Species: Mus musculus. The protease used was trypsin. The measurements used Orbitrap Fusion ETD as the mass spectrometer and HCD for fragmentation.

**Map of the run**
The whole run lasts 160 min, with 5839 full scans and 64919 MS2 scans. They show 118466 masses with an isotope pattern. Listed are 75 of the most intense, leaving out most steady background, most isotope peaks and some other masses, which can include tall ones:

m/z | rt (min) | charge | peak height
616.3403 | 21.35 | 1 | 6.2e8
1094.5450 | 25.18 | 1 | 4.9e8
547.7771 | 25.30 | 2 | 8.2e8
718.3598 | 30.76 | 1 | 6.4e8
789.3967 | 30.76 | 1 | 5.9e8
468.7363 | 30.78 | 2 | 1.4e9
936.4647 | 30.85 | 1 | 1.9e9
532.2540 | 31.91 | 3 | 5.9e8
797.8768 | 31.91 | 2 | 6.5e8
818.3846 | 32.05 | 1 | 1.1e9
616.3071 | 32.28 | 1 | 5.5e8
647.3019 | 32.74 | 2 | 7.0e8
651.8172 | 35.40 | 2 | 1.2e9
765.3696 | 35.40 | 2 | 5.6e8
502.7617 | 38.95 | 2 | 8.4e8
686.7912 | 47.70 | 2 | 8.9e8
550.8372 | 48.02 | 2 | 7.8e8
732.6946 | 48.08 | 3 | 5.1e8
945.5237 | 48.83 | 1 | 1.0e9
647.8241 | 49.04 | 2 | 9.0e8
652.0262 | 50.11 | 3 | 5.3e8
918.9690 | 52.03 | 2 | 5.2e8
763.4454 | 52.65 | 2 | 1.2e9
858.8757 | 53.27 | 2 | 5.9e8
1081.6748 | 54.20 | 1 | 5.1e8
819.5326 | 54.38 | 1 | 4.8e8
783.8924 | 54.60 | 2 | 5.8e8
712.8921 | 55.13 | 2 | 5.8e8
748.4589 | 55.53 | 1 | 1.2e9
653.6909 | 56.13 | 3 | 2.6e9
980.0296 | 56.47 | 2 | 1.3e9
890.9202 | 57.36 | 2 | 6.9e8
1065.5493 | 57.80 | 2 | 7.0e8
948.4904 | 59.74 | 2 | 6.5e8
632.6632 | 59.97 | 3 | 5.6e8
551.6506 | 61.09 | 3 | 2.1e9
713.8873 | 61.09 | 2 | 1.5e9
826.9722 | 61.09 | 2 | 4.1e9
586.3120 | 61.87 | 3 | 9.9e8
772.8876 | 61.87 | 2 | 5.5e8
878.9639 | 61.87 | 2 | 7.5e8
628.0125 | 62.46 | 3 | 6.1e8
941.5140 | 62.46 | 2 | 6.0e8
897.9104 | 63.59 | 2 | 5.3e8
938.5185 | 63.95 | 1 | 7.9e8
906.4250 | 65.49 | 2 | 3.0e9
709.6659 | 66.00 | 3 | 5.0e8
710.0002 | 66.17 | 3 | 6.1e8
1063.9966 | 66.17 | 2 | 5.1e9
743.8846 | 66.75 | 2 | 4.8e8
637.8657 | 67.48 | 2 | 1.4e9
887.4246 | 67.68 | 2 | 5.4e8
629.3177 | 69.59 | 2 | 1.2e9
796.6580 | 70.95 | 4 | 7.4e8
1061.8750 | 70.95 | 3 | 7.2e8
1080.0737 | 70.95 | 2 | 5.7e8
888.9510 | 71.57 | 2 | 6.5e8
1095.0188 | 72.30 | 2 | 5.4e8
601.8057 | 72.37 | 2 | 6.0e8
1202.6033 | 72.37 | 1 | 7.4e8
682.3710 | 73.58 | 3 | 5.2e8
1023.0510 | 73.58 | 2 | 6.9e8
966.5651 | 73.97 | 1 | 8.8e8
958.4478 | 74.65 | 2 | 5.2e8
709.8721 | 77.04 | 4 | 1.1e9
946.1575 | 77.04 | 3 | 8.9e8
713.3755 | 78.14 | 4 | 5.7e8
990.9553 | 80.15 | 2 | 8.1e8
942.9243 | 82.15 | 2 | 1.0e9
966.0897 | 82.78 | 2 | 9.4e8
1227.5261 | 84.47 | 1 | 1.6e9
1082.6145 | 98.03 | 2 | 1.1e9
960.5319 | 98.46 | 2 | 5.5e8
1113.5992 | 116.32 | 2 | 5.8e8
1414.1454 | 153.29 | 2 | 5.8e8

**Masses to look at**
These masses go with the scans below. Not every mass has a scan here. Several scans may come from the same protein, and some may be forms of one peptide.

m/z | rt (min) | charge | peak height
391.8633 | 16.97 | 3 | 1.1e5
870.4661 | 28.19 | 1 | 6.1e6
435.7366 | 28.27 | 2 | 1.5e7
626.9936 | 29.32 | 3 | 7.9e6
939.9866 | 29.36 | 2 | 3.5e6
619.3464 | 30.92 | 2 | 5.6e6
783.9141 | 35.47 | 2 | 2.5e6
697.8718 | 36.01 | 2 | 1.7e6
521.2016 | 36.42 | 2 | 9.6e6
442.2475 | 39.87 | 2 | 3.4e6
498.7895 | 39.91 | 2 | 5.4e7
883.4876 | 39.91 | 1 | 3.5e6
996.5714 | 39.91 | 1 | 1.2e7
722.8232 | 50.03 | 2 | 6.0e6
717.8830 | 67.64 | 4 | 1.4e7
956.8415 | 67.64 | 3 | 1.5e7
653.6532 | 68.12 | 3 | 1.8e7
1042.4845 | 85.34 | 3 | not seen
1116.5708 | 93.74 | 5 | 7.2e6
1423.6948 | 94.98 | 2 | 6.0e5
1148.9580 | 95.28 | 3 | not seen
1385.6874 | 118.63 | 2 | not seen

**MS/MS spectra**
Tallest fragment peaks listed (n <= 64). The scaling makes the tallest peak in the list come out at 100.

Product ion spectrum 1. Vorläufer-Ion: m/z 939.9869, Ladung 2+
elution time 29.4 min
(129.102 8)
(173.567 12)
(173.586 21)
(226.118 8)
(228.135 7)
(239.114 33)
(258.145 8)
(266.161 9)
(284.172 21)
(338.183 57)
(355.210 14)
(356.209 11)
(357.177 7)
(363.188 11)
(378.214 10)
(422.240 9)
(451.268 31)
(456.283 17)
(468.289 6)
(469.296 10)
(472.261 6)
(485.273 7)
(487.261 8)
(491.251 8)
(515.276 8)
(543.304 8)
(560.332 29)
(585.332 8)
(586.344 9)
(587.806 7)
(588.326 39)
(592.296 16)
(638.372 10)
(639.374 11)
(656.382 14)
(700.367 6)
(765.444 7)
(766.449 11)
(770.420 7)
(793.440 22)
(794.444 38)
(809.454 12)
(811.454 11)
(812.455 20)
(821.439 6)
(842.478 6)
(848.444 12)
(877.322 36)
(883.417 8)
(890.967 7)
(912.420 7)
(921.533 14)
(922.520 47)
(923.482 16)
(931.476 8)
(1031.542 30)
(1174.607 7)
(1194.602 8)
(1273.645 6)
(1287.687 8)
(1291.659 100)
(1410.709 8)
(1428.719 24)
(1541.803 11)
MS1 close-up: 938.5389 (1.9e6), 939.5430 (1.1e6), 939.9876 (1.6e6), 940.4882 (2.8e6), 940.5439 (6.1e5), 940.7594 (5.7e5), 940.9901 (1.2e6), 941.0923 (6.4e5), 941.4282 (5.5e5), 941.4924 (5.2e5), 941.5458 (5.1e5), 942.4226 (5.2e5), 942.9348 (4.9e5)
Fragment annotation: 363.188 y3+ +SEK | 491.251 y4+ +Q | 592.296 y5+ +T | 1031.542 y9+ | 1194.602 y10+ +Y | 1291.659 y11+ +P | 1428.719 y12+ +H | 1541.803 y13+ +L | 239.114 b2+ +TH | 338.183 b3+ +V | 451.268 b4+ +L | 588.326 b5+ +H | 848.444 b7+ +PY | 1174.607 b10+ +PTQ | 587.806 b10++ | 1287.687 b11+ +I | 129.102 y1-H2O+ | 258.145 y2-H2O+ | 1273.645 y11-H2O+ | 1410.709 y12-H2O+ | 560.332 a5+ | 931.476 p-NH3++ | 700.367 internal PYPTQI
Leading candidate: THVLHPYPTQITQSEK (prob. 0.99)
Protein: Dolichyl-diphosphooligosaccharide--protein glycosyltransferase subunit 1 (Rpn1, Q91YQ5)

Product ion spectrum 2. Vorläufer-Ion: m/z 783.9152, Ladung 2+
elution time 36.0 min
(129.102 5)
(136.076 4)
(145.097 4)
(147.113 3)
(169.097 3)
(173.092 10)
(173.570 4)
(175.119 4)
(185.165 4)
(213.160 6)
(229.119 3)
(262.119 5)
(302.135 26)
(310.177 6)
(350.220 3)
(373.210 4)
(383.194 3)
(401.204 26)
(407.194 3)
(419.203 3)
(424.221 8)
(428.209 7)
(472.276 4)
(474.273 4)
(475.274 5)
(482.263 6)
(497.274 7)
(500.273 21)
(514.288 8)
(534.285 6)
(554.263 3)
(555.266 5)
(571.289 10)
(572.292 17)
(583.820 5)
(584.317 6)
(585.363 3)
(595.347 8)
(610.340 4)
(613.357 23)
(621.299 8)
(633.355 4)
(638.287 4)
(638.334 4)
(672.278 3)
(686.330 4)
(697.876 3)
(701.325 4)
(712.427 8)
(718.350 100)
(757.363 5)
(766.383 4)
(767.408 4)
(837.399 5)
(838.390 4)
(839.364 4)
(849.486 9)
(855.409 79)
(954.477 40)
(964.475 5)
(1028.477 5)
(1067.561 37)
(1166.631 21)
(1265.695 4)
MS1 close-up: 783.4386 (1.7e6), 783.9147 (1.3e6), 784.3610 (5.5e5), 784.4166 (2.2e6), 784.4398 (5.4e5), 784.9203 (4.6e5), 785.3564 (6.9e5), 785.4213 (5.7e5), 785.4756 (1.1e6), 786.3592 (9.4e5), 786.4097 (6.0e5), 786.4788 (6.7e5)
Fragment annotation: 175.119 y1+ +R | 621.299 y7+ | 718.350 y8+ +P | 855.409 y9+ +H | 428.209 y9++ | 954.477 y10+ +V | 1067.561 y11+ +L | 534.285 y11++ | 1166.631 y12+ +V | 583.820 y12++ | 1265.695 y13+ +V | 633.355 y13++ | 697.876 y14++ +E | 173.092 b2+ +TA | 302.135 b3+ +E | 401.204 b4+ +V | 500.273 b5+ +V | 613.357 b6+ +L | 712.427 b7+ +V | 849.486 b8+ +H | 701.325 y8-NH3+ | 837.399 y9-H2O+ | 838.390 y9-NH3+ | 419.203 y9-H2O++ | 383.194 b4-H2O+ | 482.263 b5-H2O+ | 595.347 b6-H2O+ | 145.097 a2+ | 373.210 a4+ | 472.276 a5+ | 585.363 a6+ | 185.165 internal VL-CO | 213.160 internal VL | 229.119 internal EV | 350.220 internal LVH | 584.317 y12++ M+1
Leading candidate: TAEVVLVHPGGGSTSR (prob. 0.99)
Protein: Dolichyl-diphosphooligosaccharide--protein glycosyltransferase subunit 1 (Rpn1, Q91YQ5)

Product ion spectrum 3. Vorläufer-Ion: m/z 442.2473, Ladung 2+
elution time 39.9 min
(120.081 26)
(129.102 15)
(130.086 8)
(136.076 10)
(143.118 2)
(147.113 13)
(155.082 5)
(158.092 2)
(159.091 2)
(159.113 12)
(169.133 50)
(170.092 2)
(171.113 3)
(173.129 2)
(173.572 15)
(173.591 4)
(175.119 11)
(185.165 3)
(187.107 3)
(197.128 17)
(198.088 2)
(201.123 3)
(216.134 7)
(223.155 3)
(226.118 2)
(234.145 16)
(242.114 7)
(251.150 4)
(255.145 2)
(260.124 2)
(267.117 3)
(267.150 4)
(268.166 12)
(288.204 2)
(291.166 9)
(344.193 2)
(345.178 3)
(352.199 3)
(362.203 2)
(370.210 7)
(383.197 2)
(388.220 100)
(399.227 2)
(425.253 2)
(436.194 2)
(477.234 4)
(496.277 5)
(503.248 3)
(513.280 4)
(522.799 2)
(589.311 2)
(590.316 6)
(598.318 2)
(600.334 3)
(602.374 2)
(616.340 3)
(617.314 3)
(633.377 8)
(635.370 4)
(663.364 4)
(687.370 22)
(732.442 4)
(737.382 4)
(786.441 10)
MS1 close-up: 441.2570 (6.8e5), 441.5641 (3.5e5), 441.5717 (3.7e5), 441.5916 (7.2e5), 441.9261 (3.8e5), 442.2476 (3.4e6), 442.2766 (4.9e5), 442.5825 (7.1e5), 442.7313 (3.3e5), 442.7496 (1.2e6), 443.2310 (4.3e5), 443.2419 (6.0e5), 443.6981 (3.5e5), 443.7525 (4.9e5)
Fragment annotation: 147.113 y1+ +K | 234.145 y2+ +S | 291.166 y3+ +G | 388.220 y4+ +P | 503.248 y5+ +D | 616.340 y6+ +L | 687.370 y7+ +A | 344.193 y7++ | 786.441 y8+ +V | 197.128 b2+ +PV | 268.166 b3+ +A | 496.277 b5+ +LD | 737.382 b8+ +PGS | 129.102 y1-H2O+ | 130.086 y1-NH3+ | 216.134 y2-H2O+ | 370.210 y4-H2O+ | 598.318 y6-H2O+ | 169.133 a2+ | 143.118 internal VA-CO | 155.082 internal PG | 171.113 internal VA | 242.114 internal PGS | 399.227 internal VALD
Leading candidate: PVALDPGSK (prob. 0.99)
Protein: Dolichyl-diphosphooligosaccharide--protein glycosyltransferase subunit 1 (Rpn1, Q91YQ5)

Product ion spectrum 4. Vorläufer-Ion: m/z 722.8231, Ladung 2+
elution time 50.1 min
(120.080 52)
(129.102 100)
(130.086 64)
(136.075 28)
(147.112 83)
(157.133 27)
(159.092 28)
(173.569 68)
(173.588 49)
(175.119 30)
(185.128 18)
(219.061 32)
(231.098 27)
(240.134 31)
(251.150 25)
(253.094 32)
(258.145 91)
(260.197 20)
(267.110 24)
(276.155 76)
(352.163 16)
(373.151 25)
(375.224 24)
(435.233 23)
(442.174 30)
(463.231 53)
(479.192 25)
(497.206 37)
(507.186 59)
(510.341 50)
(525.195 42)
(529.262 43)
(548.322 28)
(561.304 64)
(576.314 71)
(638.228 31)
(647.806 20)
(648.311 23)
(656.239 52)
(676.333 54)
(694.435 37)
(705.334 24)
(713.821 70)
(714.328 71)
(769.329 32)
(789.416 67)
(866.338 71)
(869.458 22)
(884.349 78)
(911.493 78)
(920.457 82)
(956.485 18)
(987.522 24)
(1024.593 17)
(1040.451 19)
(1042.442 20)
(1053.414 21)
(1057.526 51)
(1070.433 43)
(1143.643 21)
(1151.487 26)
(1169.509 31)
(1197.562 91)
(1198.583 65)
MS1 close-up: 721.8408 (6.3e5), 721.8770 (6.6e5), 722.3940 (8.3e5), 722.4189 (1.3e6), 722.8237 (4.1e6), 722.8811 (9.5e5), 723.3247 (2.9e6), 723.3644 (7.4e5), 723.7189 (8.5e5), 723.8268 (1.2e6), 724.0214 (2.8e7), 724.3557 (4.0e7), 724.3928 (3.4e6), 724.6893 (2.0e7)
Fragment annotation: 147.112 y1+ +K | 276.155 y2+ +E | 375.224 y3+ +V | 561.304 y4+ +W | 676.333 y5+ +D | 789.416 y6+ +I | 920.457 y7+ +M | 1057.526 y8+ +H | 529.262 y8++ | 525.195 b4+ | 656.239 b5+ +M | 769.329 b6+ +I | 884.349 b7+ +D | 1070.433 b8+ +W | 1169.509 b9+ +V | 129.102 y1-H2O+ | 130.086 y1-NH3+ | 258.145 y2-H2O+ | 507.186 b4-H2O+ | 638.228 b5-H2O+ | 866.338 b7-H2O+ | 1151.487 b9-H2O+ | 231.098 a2+ | 713.821 p-H2O++ | 267.110 internal EH | 159.092 W immonium | 714.328 p-H2O++ M+1
Leading candidate: EEEHMIDWVEK (prob. 0.99)
Protein: ATP synthase peripheral stalk subunit b, mitochondrial (Atp5pb, Q9CQQ7)

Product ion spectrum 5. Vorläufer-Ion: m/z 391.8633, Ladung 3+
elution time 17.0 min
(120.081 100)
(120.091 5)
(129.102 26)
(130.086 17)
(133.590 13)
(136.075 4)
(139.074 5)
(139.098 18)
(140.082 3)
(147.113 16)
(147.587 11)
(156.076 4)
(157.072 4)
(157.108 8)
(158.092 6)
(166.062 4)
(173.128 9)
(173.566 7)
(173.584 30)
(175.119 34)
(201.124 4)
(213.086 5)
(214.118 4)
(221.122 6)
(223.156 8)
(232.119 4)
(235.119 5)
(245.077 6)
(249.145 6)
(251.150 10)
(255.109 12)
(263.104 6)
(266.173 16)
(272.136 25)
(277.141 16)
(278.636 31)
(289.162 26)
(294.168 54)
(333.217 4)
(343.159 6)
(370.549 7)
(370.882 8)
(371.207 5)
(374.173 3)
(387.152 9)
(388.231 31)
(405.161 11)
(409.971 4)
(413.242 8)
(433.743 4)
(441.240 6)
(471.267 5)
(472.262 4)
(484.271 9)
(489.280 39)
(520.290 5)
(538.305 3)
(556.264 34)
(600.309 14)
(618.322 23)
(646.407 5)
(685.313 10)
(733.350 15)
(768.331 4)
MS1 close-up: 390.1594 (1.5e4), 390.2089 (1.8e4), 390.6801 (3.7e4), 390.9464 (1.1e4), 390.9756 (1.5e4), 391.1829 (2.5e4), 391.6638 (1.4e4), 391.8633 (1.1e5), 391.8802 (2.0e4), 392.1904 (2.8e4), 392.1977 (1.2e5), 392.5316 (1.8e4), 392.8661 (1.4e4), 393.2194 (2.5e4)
Fragment annotation: 175.119 y1+ +R | 289.162 y2+ +N | 388.231 y3+ +V | 489.280 y4+ +T | 618.322 y5+ +E | 733.350 y6+ +D | 294.168 b2+ +RH | 147.587 b2++ | 441.240 b3+ +F | 221.122 b3++ | 556.264 b4+ +D | 278.636 b4++ | 685.313 b5+ +E | 343.159 b5++ | 157.108 y1-H2O+ | 158.092 y1-NH3+ | 272.136 y2-NH3+ | 371.207 y3-NH3+ | 471.267 y4-H2O+ | 600.309 y5-H2O+ | 277.141 b2-NH3+ | 139.074 b2-NH3++ | 266.173 a2+ | 413.242 a3+ | 173.128 internal TV-CO | 201.124 internal TV | 214.118 internal VN | 245.077 internal DE | 263.104 internal FD | 120.081 F immonium
Leading candidate: RHFDETVNR (prob. 0.99)
Protein: Dolichyl-diphosphooligosaccharide--protein glycosyltransferase subunit 1 (Rpn1, Q91YQ5)

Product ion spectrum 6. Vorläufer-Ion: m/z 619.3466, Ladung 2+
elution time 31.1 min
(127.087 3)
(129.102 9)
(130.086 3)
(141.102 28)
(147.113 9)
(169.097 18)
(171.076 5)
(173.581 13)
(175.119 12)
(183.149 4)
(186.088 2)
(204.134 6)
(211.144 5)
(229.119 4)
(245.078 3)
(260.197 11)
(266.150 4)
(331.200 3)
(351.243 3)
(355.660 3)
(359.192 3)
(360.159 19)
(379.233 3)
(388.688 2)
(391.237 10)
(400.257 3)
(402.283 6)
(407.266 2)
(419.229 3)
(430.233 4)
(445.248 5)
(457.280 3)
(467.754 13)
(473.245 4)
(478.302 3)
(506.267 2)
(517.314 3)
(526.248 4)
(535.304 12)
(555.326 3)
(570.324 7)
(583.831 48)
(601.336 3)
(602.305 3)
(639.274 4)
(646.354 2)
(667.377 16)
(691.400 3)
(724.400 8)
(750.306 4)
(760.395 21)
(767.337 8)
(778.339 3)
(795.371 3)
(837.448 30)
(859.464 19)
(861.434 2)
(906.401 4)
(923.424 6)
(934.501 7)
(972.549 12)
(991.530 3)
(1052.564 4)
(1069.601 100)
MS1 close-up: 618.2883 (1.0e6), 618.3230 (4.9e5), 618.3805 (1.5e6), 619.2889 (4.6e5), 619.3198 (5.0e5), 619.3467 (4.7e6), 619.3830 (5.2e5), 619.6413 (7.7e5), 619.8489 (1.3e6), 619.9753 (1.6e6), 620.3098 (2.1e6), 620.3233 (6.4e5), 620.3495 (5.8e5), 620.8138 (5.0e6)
Fragment annotation: 175.119 y1+ +R | 402.283 y3+ +VK | 517.314 y4+ +D | 646.354 y5+ +E | 760.395 y6+ +N | 859.464 y7+ +V | 430.233 y7++ | 972.549 y8+ +L | 1069.601 y9+ +P | 535.304 y9++ | 583.831 y10++ +P | 169.097 b2+ +AP | 266.150 b3+ +P | 379.233 b4+ +L | 478.302 b5+ +V | 141.102 a2+ | 183.149 internal PL-CO | 211.144 internal PL | 245.078 internal ED | 407.266 internal PPLV
Leading candidate: APPLVNEDVKR (prob. 0.99)
Protein: Dolichyl-diphosphooligosaccharide--protein glycosyltransferase subunit 1 (Rpn1, Q91YQ5)

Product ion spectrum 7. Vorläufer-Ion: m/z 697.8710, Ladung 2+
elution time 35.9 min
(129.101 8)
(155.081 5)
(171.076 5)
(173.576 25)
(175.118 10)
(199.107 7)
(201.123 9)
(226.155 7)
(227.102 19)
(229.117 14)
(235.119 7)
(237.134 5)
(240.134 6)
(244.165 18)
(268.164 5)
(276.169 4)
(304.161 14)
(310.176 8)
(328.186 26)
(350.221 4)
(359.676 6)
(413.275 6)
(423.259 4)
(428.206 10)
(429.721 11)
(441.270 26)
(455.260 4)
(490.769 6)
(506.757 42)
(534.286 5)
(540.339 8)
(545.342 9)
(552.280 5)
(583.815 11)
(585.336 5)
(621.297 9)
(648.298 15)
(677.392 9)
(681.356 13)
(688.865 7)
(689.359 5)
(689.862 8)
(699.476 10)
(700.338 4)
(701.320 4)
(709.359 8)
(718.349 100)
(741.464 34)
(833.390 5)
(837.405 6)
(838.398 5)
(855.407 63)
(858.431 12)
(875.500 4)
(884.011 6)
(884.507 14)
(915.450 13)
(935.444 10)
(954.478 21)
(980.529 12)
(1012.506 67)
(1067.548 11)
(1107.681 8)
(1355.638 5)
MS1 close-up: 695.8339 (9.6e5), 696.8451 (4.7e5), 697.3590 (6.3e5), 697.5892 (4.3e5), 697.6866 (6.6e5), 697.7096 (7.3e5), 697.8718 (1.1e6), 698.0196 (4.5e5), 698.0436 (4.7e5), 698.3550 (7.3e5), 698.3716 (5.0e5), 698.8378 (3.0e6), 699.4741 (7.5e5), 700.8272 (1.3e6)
Compared with scan 2, the neutral mass is about 172.09 Da lighter. Recurring here: that scan's y7+, y8+, y9+, y9++, y10+, y11+, y11++ and y12++. Moved by the same mass: scan 2's b4+ to 229.117 (b2+ here), b5+ to 328.186 (b3+ here), b6+ to 441.270 (b4+ here), b7+ to 540.339 (b5+ here), b8+ to 677.392 (b6+ here).
Fragment annotation: 175.118 y1+ +R | 621.297 y7+ | 718.349 y8+ +P | 359.676 y8++ | 855.407 y9+ +H | 428.206 y9++ | 954.478 y10+ +V | 1067.548 y11+ +L | 534.286 y11++ | 583.815 y12++ +V | 229.117 b2+ +EV | 328.186 b3+ +V | 441.270 b4+ +L | 540.339 b5+ +V | 677.392 b6+ +H | 700.338 y8-H2O+ | 701.320 y8-NH3+ | 837.405 y9-H2O+ | 310.176 b3-H2O+ | 423.259 b4-H2O+ | 201.123 a2+ | 413.275 a4+ | 688.865 p-H2O++ | 689.359 p-NH3++ | 155.081 internal PG | 235.119 internal HP | 237.134 internal VH | 350.221 internal LVH | 689.862 p-NH3++ M+1
Leading candidate: EVVLVHPGGGSTSR (prob. 0.99)
Protein: Dolichyl-diphosphooligosaccharide--protein glycosyltransferase subunit 1 (Rpn1, Q91YQ5)

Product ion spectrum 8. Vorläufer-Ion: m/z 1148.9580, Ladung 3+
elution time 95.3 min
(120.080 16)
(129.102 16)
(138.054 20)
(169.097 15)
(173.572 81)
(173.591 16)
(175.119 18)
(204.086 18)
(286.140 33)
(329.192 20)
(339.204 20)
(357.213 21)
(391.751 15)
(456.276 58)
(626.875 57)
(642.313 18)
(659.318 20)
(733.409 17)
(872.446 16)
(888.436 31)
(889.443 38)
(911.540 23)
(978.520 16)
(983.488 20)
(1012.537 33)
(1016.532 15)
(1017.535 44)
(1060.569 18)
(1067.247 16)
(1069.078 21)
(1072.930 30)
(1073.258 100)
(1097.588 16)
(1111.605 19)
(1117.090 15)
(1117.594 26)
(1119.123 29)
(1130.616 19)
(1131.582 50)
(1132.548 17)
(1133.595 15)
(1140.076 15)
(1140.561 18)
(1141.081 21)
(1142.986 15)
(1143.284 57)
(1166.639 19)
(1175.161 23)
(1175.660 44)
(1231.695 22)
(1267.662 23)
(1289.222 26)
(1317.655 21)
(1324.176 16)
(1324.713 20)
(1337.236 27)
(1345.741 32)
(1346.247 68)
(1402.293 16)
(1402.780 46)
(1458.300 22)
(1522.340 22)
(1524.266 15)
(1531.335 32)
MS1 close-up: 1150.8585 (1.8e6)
Fragment annotation: 175.119 y1+ +R | 329.192 y3+ +PG | 391.751 y7++ | 911.540 y8+ +E | 456.276 y8++ | 626.875 y11++ +LID | 1012.537 y18++ | 1069.078 y19++ +I | 1175.161 y21++ +LV | 1231.695 y22++ +I | 1345.741 y24++ +NN | 1402.293 y25++ +L | 286.140 b3+ +IDG | 642.313 b6+ +VEQ | 983.488 b9+ +LNN | 1267.662 b23++ | 1060.569 y19-NH3++ | 1166.639 y21-NH3++ | 1337.236 y24-NH3++ | 1522.340 y27-NH3++ | 1143.284 p-NH3+++ | 1175.660 y21++ M+1 | 1346.247 y24++ M+1
Leading candidate: IDGVEQLNNILVIGMTNRPDLIDEALLRPGR (prob. 0.90)
Protein: Vesicle-fusing ATPase (Nsf, P46460)

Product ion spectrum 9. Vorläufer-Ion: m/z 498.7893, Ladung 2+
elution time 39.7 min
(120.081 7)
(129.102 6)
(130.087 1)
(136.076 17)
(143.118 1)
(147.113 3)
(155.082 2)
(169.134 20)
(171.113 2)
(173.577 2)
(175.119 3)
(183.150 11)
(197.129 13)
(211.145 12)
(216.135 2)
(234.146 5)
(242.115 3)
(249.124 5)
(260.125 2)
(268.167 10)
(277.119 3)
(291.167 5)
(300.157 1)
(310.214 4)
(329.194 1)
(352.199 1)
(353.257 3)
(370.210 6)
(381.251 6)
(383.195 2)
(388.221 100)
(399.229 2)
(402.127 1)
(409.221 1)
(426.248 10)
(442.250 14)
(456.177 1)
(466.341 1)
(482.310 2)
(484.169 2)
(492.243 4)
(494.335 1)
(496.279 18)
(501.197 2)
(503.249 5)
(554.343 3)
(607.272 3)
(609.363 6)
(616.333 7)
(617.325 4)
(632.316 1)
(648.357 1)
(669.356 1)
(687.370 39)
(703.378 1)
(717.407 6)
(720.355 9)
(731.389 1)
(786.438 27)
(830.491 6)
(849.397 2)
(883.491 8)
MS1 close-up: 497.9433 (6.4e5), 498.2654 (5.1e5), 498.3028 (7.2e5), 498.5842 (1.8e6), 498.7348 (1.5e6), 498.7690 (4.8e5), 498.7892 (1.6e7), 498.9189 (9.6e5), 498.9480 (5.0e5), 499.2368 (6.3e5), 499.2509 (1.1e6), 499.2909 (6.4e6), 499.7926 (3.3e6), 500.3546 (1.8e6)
Relative to scan 3, this peptide measures about 113.08 Da heavier. The two peak together, so the shorter may have broken off the longer in the ion source. Recurring here: scan 3's y1+, y2+, y3+, y4+, y5+, y6+, y7+ and y8+. Moved by the same mass: scan 3's b2+ to 310.214 (b3+ here), b3+ to 381.251 (b4+ here), b5+ to 609.363 (b6+ here).
Fragment annotation: 147.113 y1+ +K | 234.146 y2+ +S | 291.167 y3+ +G | 388.221 y4+ +P | 503.249 y5+ +D | 616.333 y6+ +L | 687.370 y7+ +A | 786.438 y8+ +V | 883.491 y9+ +P | 442.250 y9++ | 211.145 b2+ +LP | 310.214 b3+ +V | 381.251 b4+ +A | 494.335 b5+ +L | 609.363 b6+ +D | 129.102 y1-H2O+ | 130.087 y1-NH3+ | 216.135 y2-H2O+ | 370.210 y4-H2O+ | 300.157 y6-NH3++ | 669.356 y7-H2O+ | 183.150 a2+ | 353.257 a4+ | 466.341 a5+ | 143.118 internal VA-CO | 155.082 internal PG | 169.134 internal PV-CO | 171.113 internal VA | 197.129 internal PV | 242.115 internal PGS | 268.167 internal PVA | 383.195 internal LDPG | 399.229 internal VALD | 496.279 internal PVALD
Leading candidate: LPVALDPGSK (prob. 0.99)
Protein: Dolichyl-diphosphooligosaccharide--protein glycosyltransferase subunit 1 (Rpn1, Q91YQ5)

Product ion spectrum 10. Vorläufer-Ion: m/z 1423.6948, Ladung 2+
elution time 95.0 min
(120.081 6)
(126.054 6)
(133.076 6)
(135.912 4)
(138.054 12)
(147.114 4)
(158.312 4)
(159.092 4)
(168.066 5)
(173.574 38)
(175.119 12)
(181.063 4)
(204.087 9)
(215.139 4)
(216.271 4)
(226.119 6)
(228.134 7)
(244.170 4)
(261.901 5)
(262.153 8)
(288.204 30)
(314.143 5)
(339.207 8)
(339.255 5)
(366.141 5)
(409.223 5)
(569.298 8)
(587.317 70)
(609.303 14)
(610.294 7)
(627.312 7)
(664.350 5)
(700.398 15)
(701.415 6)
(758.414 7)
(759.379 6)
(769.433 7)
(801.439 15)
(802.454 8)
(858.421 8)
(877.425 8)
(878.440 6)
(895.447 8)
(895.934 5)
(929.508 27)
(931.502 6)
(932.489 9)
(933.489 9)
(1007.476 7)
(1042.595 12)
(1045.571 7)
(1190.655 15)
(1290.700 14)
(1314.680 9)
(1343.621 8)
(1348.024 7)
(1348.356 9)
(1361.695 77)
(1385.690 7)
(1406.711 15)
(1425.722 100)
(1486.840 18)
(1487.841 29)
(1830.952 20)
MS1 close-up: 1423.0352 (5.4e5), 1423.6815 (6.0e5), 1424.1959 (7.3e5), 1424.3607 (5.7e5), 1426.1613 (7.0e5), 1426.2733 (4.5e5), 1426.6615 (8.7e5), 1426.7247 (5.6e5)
Fragment annotation: 175.119 y1+ +R | 288.204 y2+ +L | 587.317 y5+ +PSD | 700.398 y6+ +L | 801.439 y7+ +T | 929.508 y8+ +Q | 1042.595 y9+ +I | 1290.700 y11+ +TF | 1486.840 y13+ +PV | 627.312 b6+ | 569.298 y5-H2O+ | 858.421 y15-NH3++ | 609.303 b6-H2O+ | 610.294 b6-NH3+ | 215.139 a2+ | 120.081 F immonium | 1487.841 y13+ M+1
Leading candidate: ELAQNASSDTPMDPVTFIQTLPSDLR (prob. 0.90)
Protein: E3 ubiquitin-protein ligase HUWE1 (Huwe1, Q7TMY8)

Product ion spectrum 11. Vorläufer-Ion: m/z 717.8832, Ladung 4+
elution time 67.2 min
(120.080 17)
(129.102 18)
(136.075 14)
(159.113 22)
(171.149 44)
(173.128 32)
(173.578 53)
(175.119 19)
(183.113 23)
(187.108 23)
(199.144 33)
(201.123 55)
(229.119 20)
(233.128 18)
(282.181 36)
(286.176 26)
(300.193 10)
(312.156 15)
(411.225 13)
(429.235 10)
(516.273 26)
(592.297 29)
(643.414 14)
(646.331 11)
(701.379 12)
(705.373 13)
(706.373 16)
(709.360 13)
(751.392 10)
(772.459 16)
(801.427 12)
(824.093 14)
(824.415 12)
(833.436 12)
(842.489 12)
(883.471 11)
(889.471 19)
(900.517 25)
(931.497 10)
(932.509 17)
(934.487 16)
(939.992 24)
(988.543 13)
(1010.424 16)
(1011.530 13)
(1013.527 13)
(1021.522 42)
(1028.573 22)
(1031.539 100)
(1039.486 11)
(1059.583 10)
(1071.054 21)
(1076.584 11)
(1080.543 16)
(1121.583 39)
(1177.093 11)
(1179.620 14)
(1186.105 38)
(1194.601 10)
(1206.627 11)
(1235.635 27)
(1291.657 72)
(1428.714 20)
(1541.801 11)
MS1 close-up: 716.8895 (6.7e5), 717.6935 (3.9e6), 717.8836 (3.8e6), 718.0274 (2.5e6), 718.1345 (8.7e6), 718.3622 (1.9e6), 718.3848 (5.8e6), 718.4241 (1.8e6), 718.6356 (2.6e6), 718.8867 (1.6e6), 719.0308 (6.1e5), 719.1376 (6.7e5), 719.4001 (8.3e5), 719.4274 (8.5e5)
Relative to scan 1, this peptide measures about 989.54 Da heavier. Shared peaks include scan 1's y5+, y9+, y10+, y11+, y12+ and y13+.
Fragment annotation: 592.297 y5+ | 705.373 y6+ +I | 833.436 y7+ +Q | 934.487 y8+ +T | 1031.539 y9+ +P | 516.273 y9++ | 1194.601 y10+ +Y | 1291.657 y11+ +P | 646.331 y11++ | 1428.714 y12+ +H | 1541.801 y13+ +L | 889.471 y15++ +HV | 939.992 y16++ +T | 1021.522 y17++ +Y | 1071.054 y18++ +V | 1121.583 y19++ +T | 1186.105 y20++ +E | 1235.635 y21++ +V | 824.093 y21+++ | 201.123 b2+ +IS | 300.193 b3+ +V | 129.102 y1-H2O+ | 1013.527 y9-H2O+ | 1177.093 y20-H2O++ | 183.113 b2-H2O+ | 282.181 b3-H2O+ | 173.128 a2+ | 159.113 internal SV-CO | 171.149 internal VV-CO | 187.108 internal SV | 199.144 internal VV | 229.119 internal VE | 286.176 internal SVV | 429.235 internal VVET | 136.075 Y immonium
Leading candidate: ISVVVETVYTHVLHPYPTQITQSEK (prob. 0.99)
Protein: Dolichyl-diphosphooligosaccharide--protein glycosyltransferase subunit 1 (Rpn1, Q91YQ5)
Likely also present: LGHDESGQEGLQQELELLR (3+), giving 175.119 y1+ | 643.414 y5+ | 772.459 y6+ | 900.517 y7+ | 1010.424 b10+ | 1028.573 y8+

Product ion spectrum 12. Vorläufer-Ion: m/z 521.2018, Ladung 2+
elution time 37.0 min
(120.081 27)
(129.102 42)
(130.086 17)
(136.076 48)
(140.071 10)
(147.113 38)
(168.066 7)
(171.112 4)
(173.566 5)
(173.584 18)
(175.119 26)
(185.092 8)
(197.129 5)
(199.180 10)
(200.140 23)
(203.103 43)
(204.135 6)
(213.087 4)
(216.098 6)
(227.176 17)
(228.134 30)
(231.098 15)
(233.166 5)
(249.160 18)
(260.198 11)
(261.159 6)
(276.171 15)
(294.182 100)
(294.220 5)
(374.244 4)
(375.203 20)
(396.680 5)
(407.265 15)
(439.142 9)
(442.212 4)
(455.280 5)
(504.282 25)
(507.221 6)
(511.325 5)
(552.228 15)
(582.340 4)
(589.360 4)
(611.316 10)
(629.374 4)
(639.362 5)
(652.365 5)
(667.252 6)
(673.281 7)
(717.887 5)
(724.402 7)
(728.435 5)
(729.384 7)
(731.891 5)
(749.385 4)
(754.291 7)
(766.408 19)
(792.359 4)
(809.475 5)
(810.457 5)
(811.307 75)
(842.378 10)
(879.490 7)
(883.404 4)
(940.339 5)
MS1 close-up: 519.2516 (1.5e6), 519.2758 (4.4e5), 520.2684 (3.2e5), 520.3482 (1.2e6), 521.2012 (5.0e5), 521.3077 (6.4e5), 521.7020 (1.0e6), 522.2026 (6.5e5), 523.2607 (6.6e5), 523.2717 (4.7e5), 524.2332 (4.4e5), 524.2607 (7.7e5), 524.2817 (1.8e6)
Fragment annotation: 175.119 y1+ +R | 439.142 y3+ +C(+45.99)D | 552.228 y4+ +L | 667.252 y5+ +D | 754.291 y6+ +S | 811.307 y7+ +G | 940.339 y8+ +E | 231.098 b2+ +TE | 213.087 b2-H2O+ | 203.103 a2+
Leading candidate: TEGSDLC(+45.99)DR (prob. 0.99)
Protein: Dolichyl-diphosphooligosaccharide--protein glycosyltransferase subunit 1 (Rpn1, Q91YQ5)

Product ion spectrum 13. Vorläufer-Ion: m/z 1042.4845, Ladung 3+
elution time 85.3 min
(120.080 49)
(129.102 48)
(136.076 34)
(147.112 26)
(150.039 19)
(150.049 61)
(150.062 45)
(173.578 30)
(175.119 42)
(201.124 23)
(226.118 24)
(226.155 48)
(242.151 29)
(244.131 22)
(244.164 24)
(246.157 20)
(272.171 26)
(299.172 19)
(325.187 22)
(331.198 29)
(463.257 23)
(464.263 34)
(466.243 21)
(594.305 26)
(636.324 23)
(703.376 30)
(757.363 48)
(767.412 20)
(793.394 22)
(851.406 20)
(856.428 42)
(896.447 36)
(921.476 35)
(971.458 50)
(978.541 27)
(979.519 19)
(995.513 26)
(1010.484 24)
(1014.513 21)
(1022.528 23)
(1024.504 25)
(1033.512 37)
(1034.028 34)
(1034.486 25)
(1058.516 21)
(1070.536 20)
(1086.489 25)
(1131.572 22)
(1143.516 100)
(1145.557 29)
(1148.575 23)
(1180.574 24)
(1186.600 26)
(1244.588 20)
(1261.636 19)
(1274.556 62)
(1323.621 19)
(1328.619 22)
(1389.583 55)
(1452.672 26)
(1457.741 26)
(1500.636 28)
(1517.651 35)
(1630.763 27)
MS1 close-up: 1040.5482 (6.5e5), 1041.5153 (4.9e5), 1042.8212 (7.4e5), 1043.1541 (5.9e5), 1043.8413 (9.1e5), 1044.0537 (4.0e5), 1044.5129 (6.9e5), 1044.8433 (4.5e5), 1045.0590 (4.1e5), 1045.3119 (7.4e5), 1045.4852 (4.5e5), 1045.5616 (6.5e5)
Fragment annotation: 175.119 y1+ +R | 466.243 y3+ +QY | 594.305 y4+ +Q | 757.363 y5+ +Y | 856.428 y6+ +V | 971.458 y7+ +D | 1086.489 y8+ +D | 1143.516 y9+ +G | 1274.556 y10+ +M | 1389.583 y11+ +D | 1517.651 y12+ +Q | 1500.636 y12-NH3+ | 1180.574 b12-NH3+ | 299.172 internal GQL | 136.076 Y immonium
Leading candidate: SDPKPGGTTQEVGQLLQDMGDDVYQQYR (prob. 0.90)
Protein: E3 ubiquitin-protein ligase HUWE1 (Huwe1, Q7TMY8)

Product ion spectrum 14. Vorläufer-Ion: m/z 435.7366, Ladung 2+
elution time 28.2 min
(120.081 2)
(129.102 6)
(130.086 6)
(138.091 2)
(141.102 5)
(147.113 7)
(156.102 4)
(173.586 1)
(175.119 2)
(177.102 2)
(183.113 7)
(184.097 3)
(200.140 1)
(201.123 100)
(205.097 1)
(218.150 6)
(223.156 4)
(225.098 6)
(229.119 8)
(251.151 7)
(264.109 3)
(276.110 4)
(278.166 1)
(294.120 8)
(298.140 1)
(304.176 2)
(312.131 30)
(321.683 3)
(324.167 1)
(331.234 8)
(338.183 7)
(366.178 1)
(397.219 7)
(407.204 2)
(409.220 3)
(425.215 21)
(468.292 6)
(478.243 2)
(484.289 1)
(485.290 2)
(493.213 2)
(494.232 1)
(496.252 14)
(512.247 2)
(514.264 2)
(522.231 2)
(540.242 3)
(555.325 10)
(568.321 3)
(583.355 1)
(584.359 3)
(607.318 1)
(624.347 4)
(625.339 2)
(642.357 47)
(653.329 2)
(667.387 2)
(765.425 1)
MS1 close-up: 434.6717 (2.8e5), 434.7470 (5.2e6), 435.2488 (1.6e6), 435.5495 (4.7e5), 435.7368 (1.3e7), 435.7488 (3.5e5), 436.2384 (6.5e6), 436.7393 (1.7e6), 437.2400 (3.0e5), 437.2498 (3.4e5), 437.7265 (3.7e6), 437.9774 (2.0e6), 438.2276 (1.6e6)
Fragment annotation: 147.113 y1+ +K | 218.150 y2+ +A | 331.234 y3+ +L | 468.292 y4+ +H | 555.325 y5+ +S | 278.166 y5++ | 642.357 y6+ +S | 321.683 y6++ | 229.119 b2+ +DL | 540.242 b5+ +SSH | 653.329 b6+ +L | 129.102 y1-H2O+ | 130.086 y1-NH3+ | 200.140 y2-H2O+ | 624.347 y6-H2O+ | 298.140 b3-H2O+ | 522.231 b5-H2O+ | 201.123 a2+ | 512.247 a5+ | 223.156 internal HL-CO | 225.098 internal SH | 251.151 internal HL | 294.120 internal SSH-H2O | 312.131 internal SSH | 338.183 internal SHL | 409.220 internal SHLA | 425.215 internal LSSH
Leading candidate: DLSSHLAK (prob. 0.99)
Protein: Dolichyl-diphosphooligosaccharide--protein glycosyltransferase subunit 1 (Rpn1, Q91YQ5)

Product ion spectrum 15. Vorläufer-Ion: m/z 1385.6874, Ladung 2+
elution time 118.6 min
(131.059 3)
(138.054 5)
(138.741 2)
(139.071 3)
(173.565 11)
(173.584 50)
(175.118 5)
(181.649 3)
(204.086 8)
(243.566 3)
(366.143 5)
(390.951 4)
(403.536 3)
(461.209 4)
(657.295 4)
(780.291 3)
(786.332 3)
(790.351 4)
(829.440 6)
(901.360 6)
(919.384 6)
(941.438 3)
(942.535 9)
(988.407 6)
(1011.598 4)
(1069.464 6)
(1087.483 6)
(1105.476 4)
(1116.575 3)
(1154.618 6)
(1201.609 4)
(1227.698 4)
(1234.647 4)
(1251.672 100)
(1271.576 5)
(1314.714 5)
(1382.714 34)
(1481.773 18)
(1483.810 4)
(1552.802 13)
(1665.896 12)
Fragment annotation: 175.118 y1+ +R | 829.440 y8+ | 942.535 y9+ +I | 1154.618 y11+ +PD | 1251.672 y12+ +P | 1382.714 y13+ +M | 1481.773 y14+ +V | 1552.802 y15+ +A | 1665.896 y16+ +L | 919.384 b8+ | 1105.476 b10+ +SV | 1234.647 y12-NH3+ | 657.295 b6-H2O+ | 786.332 b7-H2O+ | 901.360 b8-H2O+ | 988.407 b9-H2O+ | 1087.483 b10-H2O+ | 1271.576 b12-H2O+
Leading candidate: SVLEDMEDSVLAVMPPDIAAEAQALR (prob. 0.90)
Protein: E3 ubiquitin-protein ligase HUWE1 (Huwe1, Q7TMY8)

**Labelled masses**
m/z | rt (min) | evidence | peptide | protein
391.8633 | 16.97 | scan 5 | RHFDETVNR | Rpn1
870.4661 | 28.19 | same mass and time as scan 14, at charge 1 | DLSSHLAK | Rpn1
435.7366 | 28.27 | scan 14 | DLSSHLAK | Rpn1
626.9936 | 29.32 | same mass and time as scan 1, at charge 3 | THVLHPYPTQITQSEK | Rpn1
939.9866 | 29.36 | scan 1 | THVLHPYPTQITQSEK | Rpn1
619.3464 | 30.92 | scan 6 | APPLVNEDVKR | Rpn1
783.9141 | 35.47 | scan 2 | TAEVVLVHPGGGSTSR | Rpn1
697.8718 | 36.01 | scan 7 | EVVLVHPGGGSTSR | Rpn1
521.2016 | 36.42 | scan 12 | TEGSDLC(+45.99)DR | Rpn1
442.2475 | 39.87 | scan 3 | PVALDPGSK | Rpn1
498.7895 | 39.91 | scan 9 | LPVALDPGSK | Rpn1
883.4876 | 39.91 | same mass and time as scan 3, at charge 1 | PVALDPGSK | Rpn1
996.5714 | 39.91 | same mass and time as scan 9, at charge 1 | LPVALDPGSK | Rpn1
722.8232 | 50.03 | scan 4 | EEEHMIDWVEK | Atp5pb
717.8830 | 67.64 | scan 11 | ISVVVETVYTHVLHPYPTQITQSEK | Rpn1
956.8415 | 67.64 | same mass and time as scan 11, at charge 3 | ISVVVETVYTHVLHPYPTQITQSEK | Rpn1
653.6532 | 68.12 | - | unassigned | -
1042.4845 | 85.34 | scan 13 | SDPKPGGTTQEVGQLLQDMGDDVYQQYR | Huwe1
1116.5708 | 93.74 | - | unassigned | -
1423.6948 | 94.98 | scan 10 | ELAQNASSDTPMDPVTFIQTLPSDLR | Huwe1
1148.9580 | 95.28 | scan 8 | IDGVEQLNNILVIGMTNRPDLIDEALLRPGR | Nsf
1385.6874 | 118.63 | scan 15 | SVLEDMEDSVLAVMPPDIAAEAQALR | Huwe1

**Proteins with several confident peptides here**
- Scans 1, 2, 3, 5, 6, 7, 9, 11, 12 and 14: 10 peptides of Dolichyl-diphosphooligosaccharide--protein glycosyltransferase subunit 1 (Rpn1, Q91YQ5). These scans cover residues 29-39, 42-49, 51-66, 118-152, 495-503 and 540-548 of its 608 residues.
- Scans 10, 13 and 15: 3 peptides of E3 ubiquitin-protein ligase HUWE1 (Huwe1, Q7TMY8). These scans cover residues 1965-1992, 3045-3070 and 3072-3097 of its 4377 residues.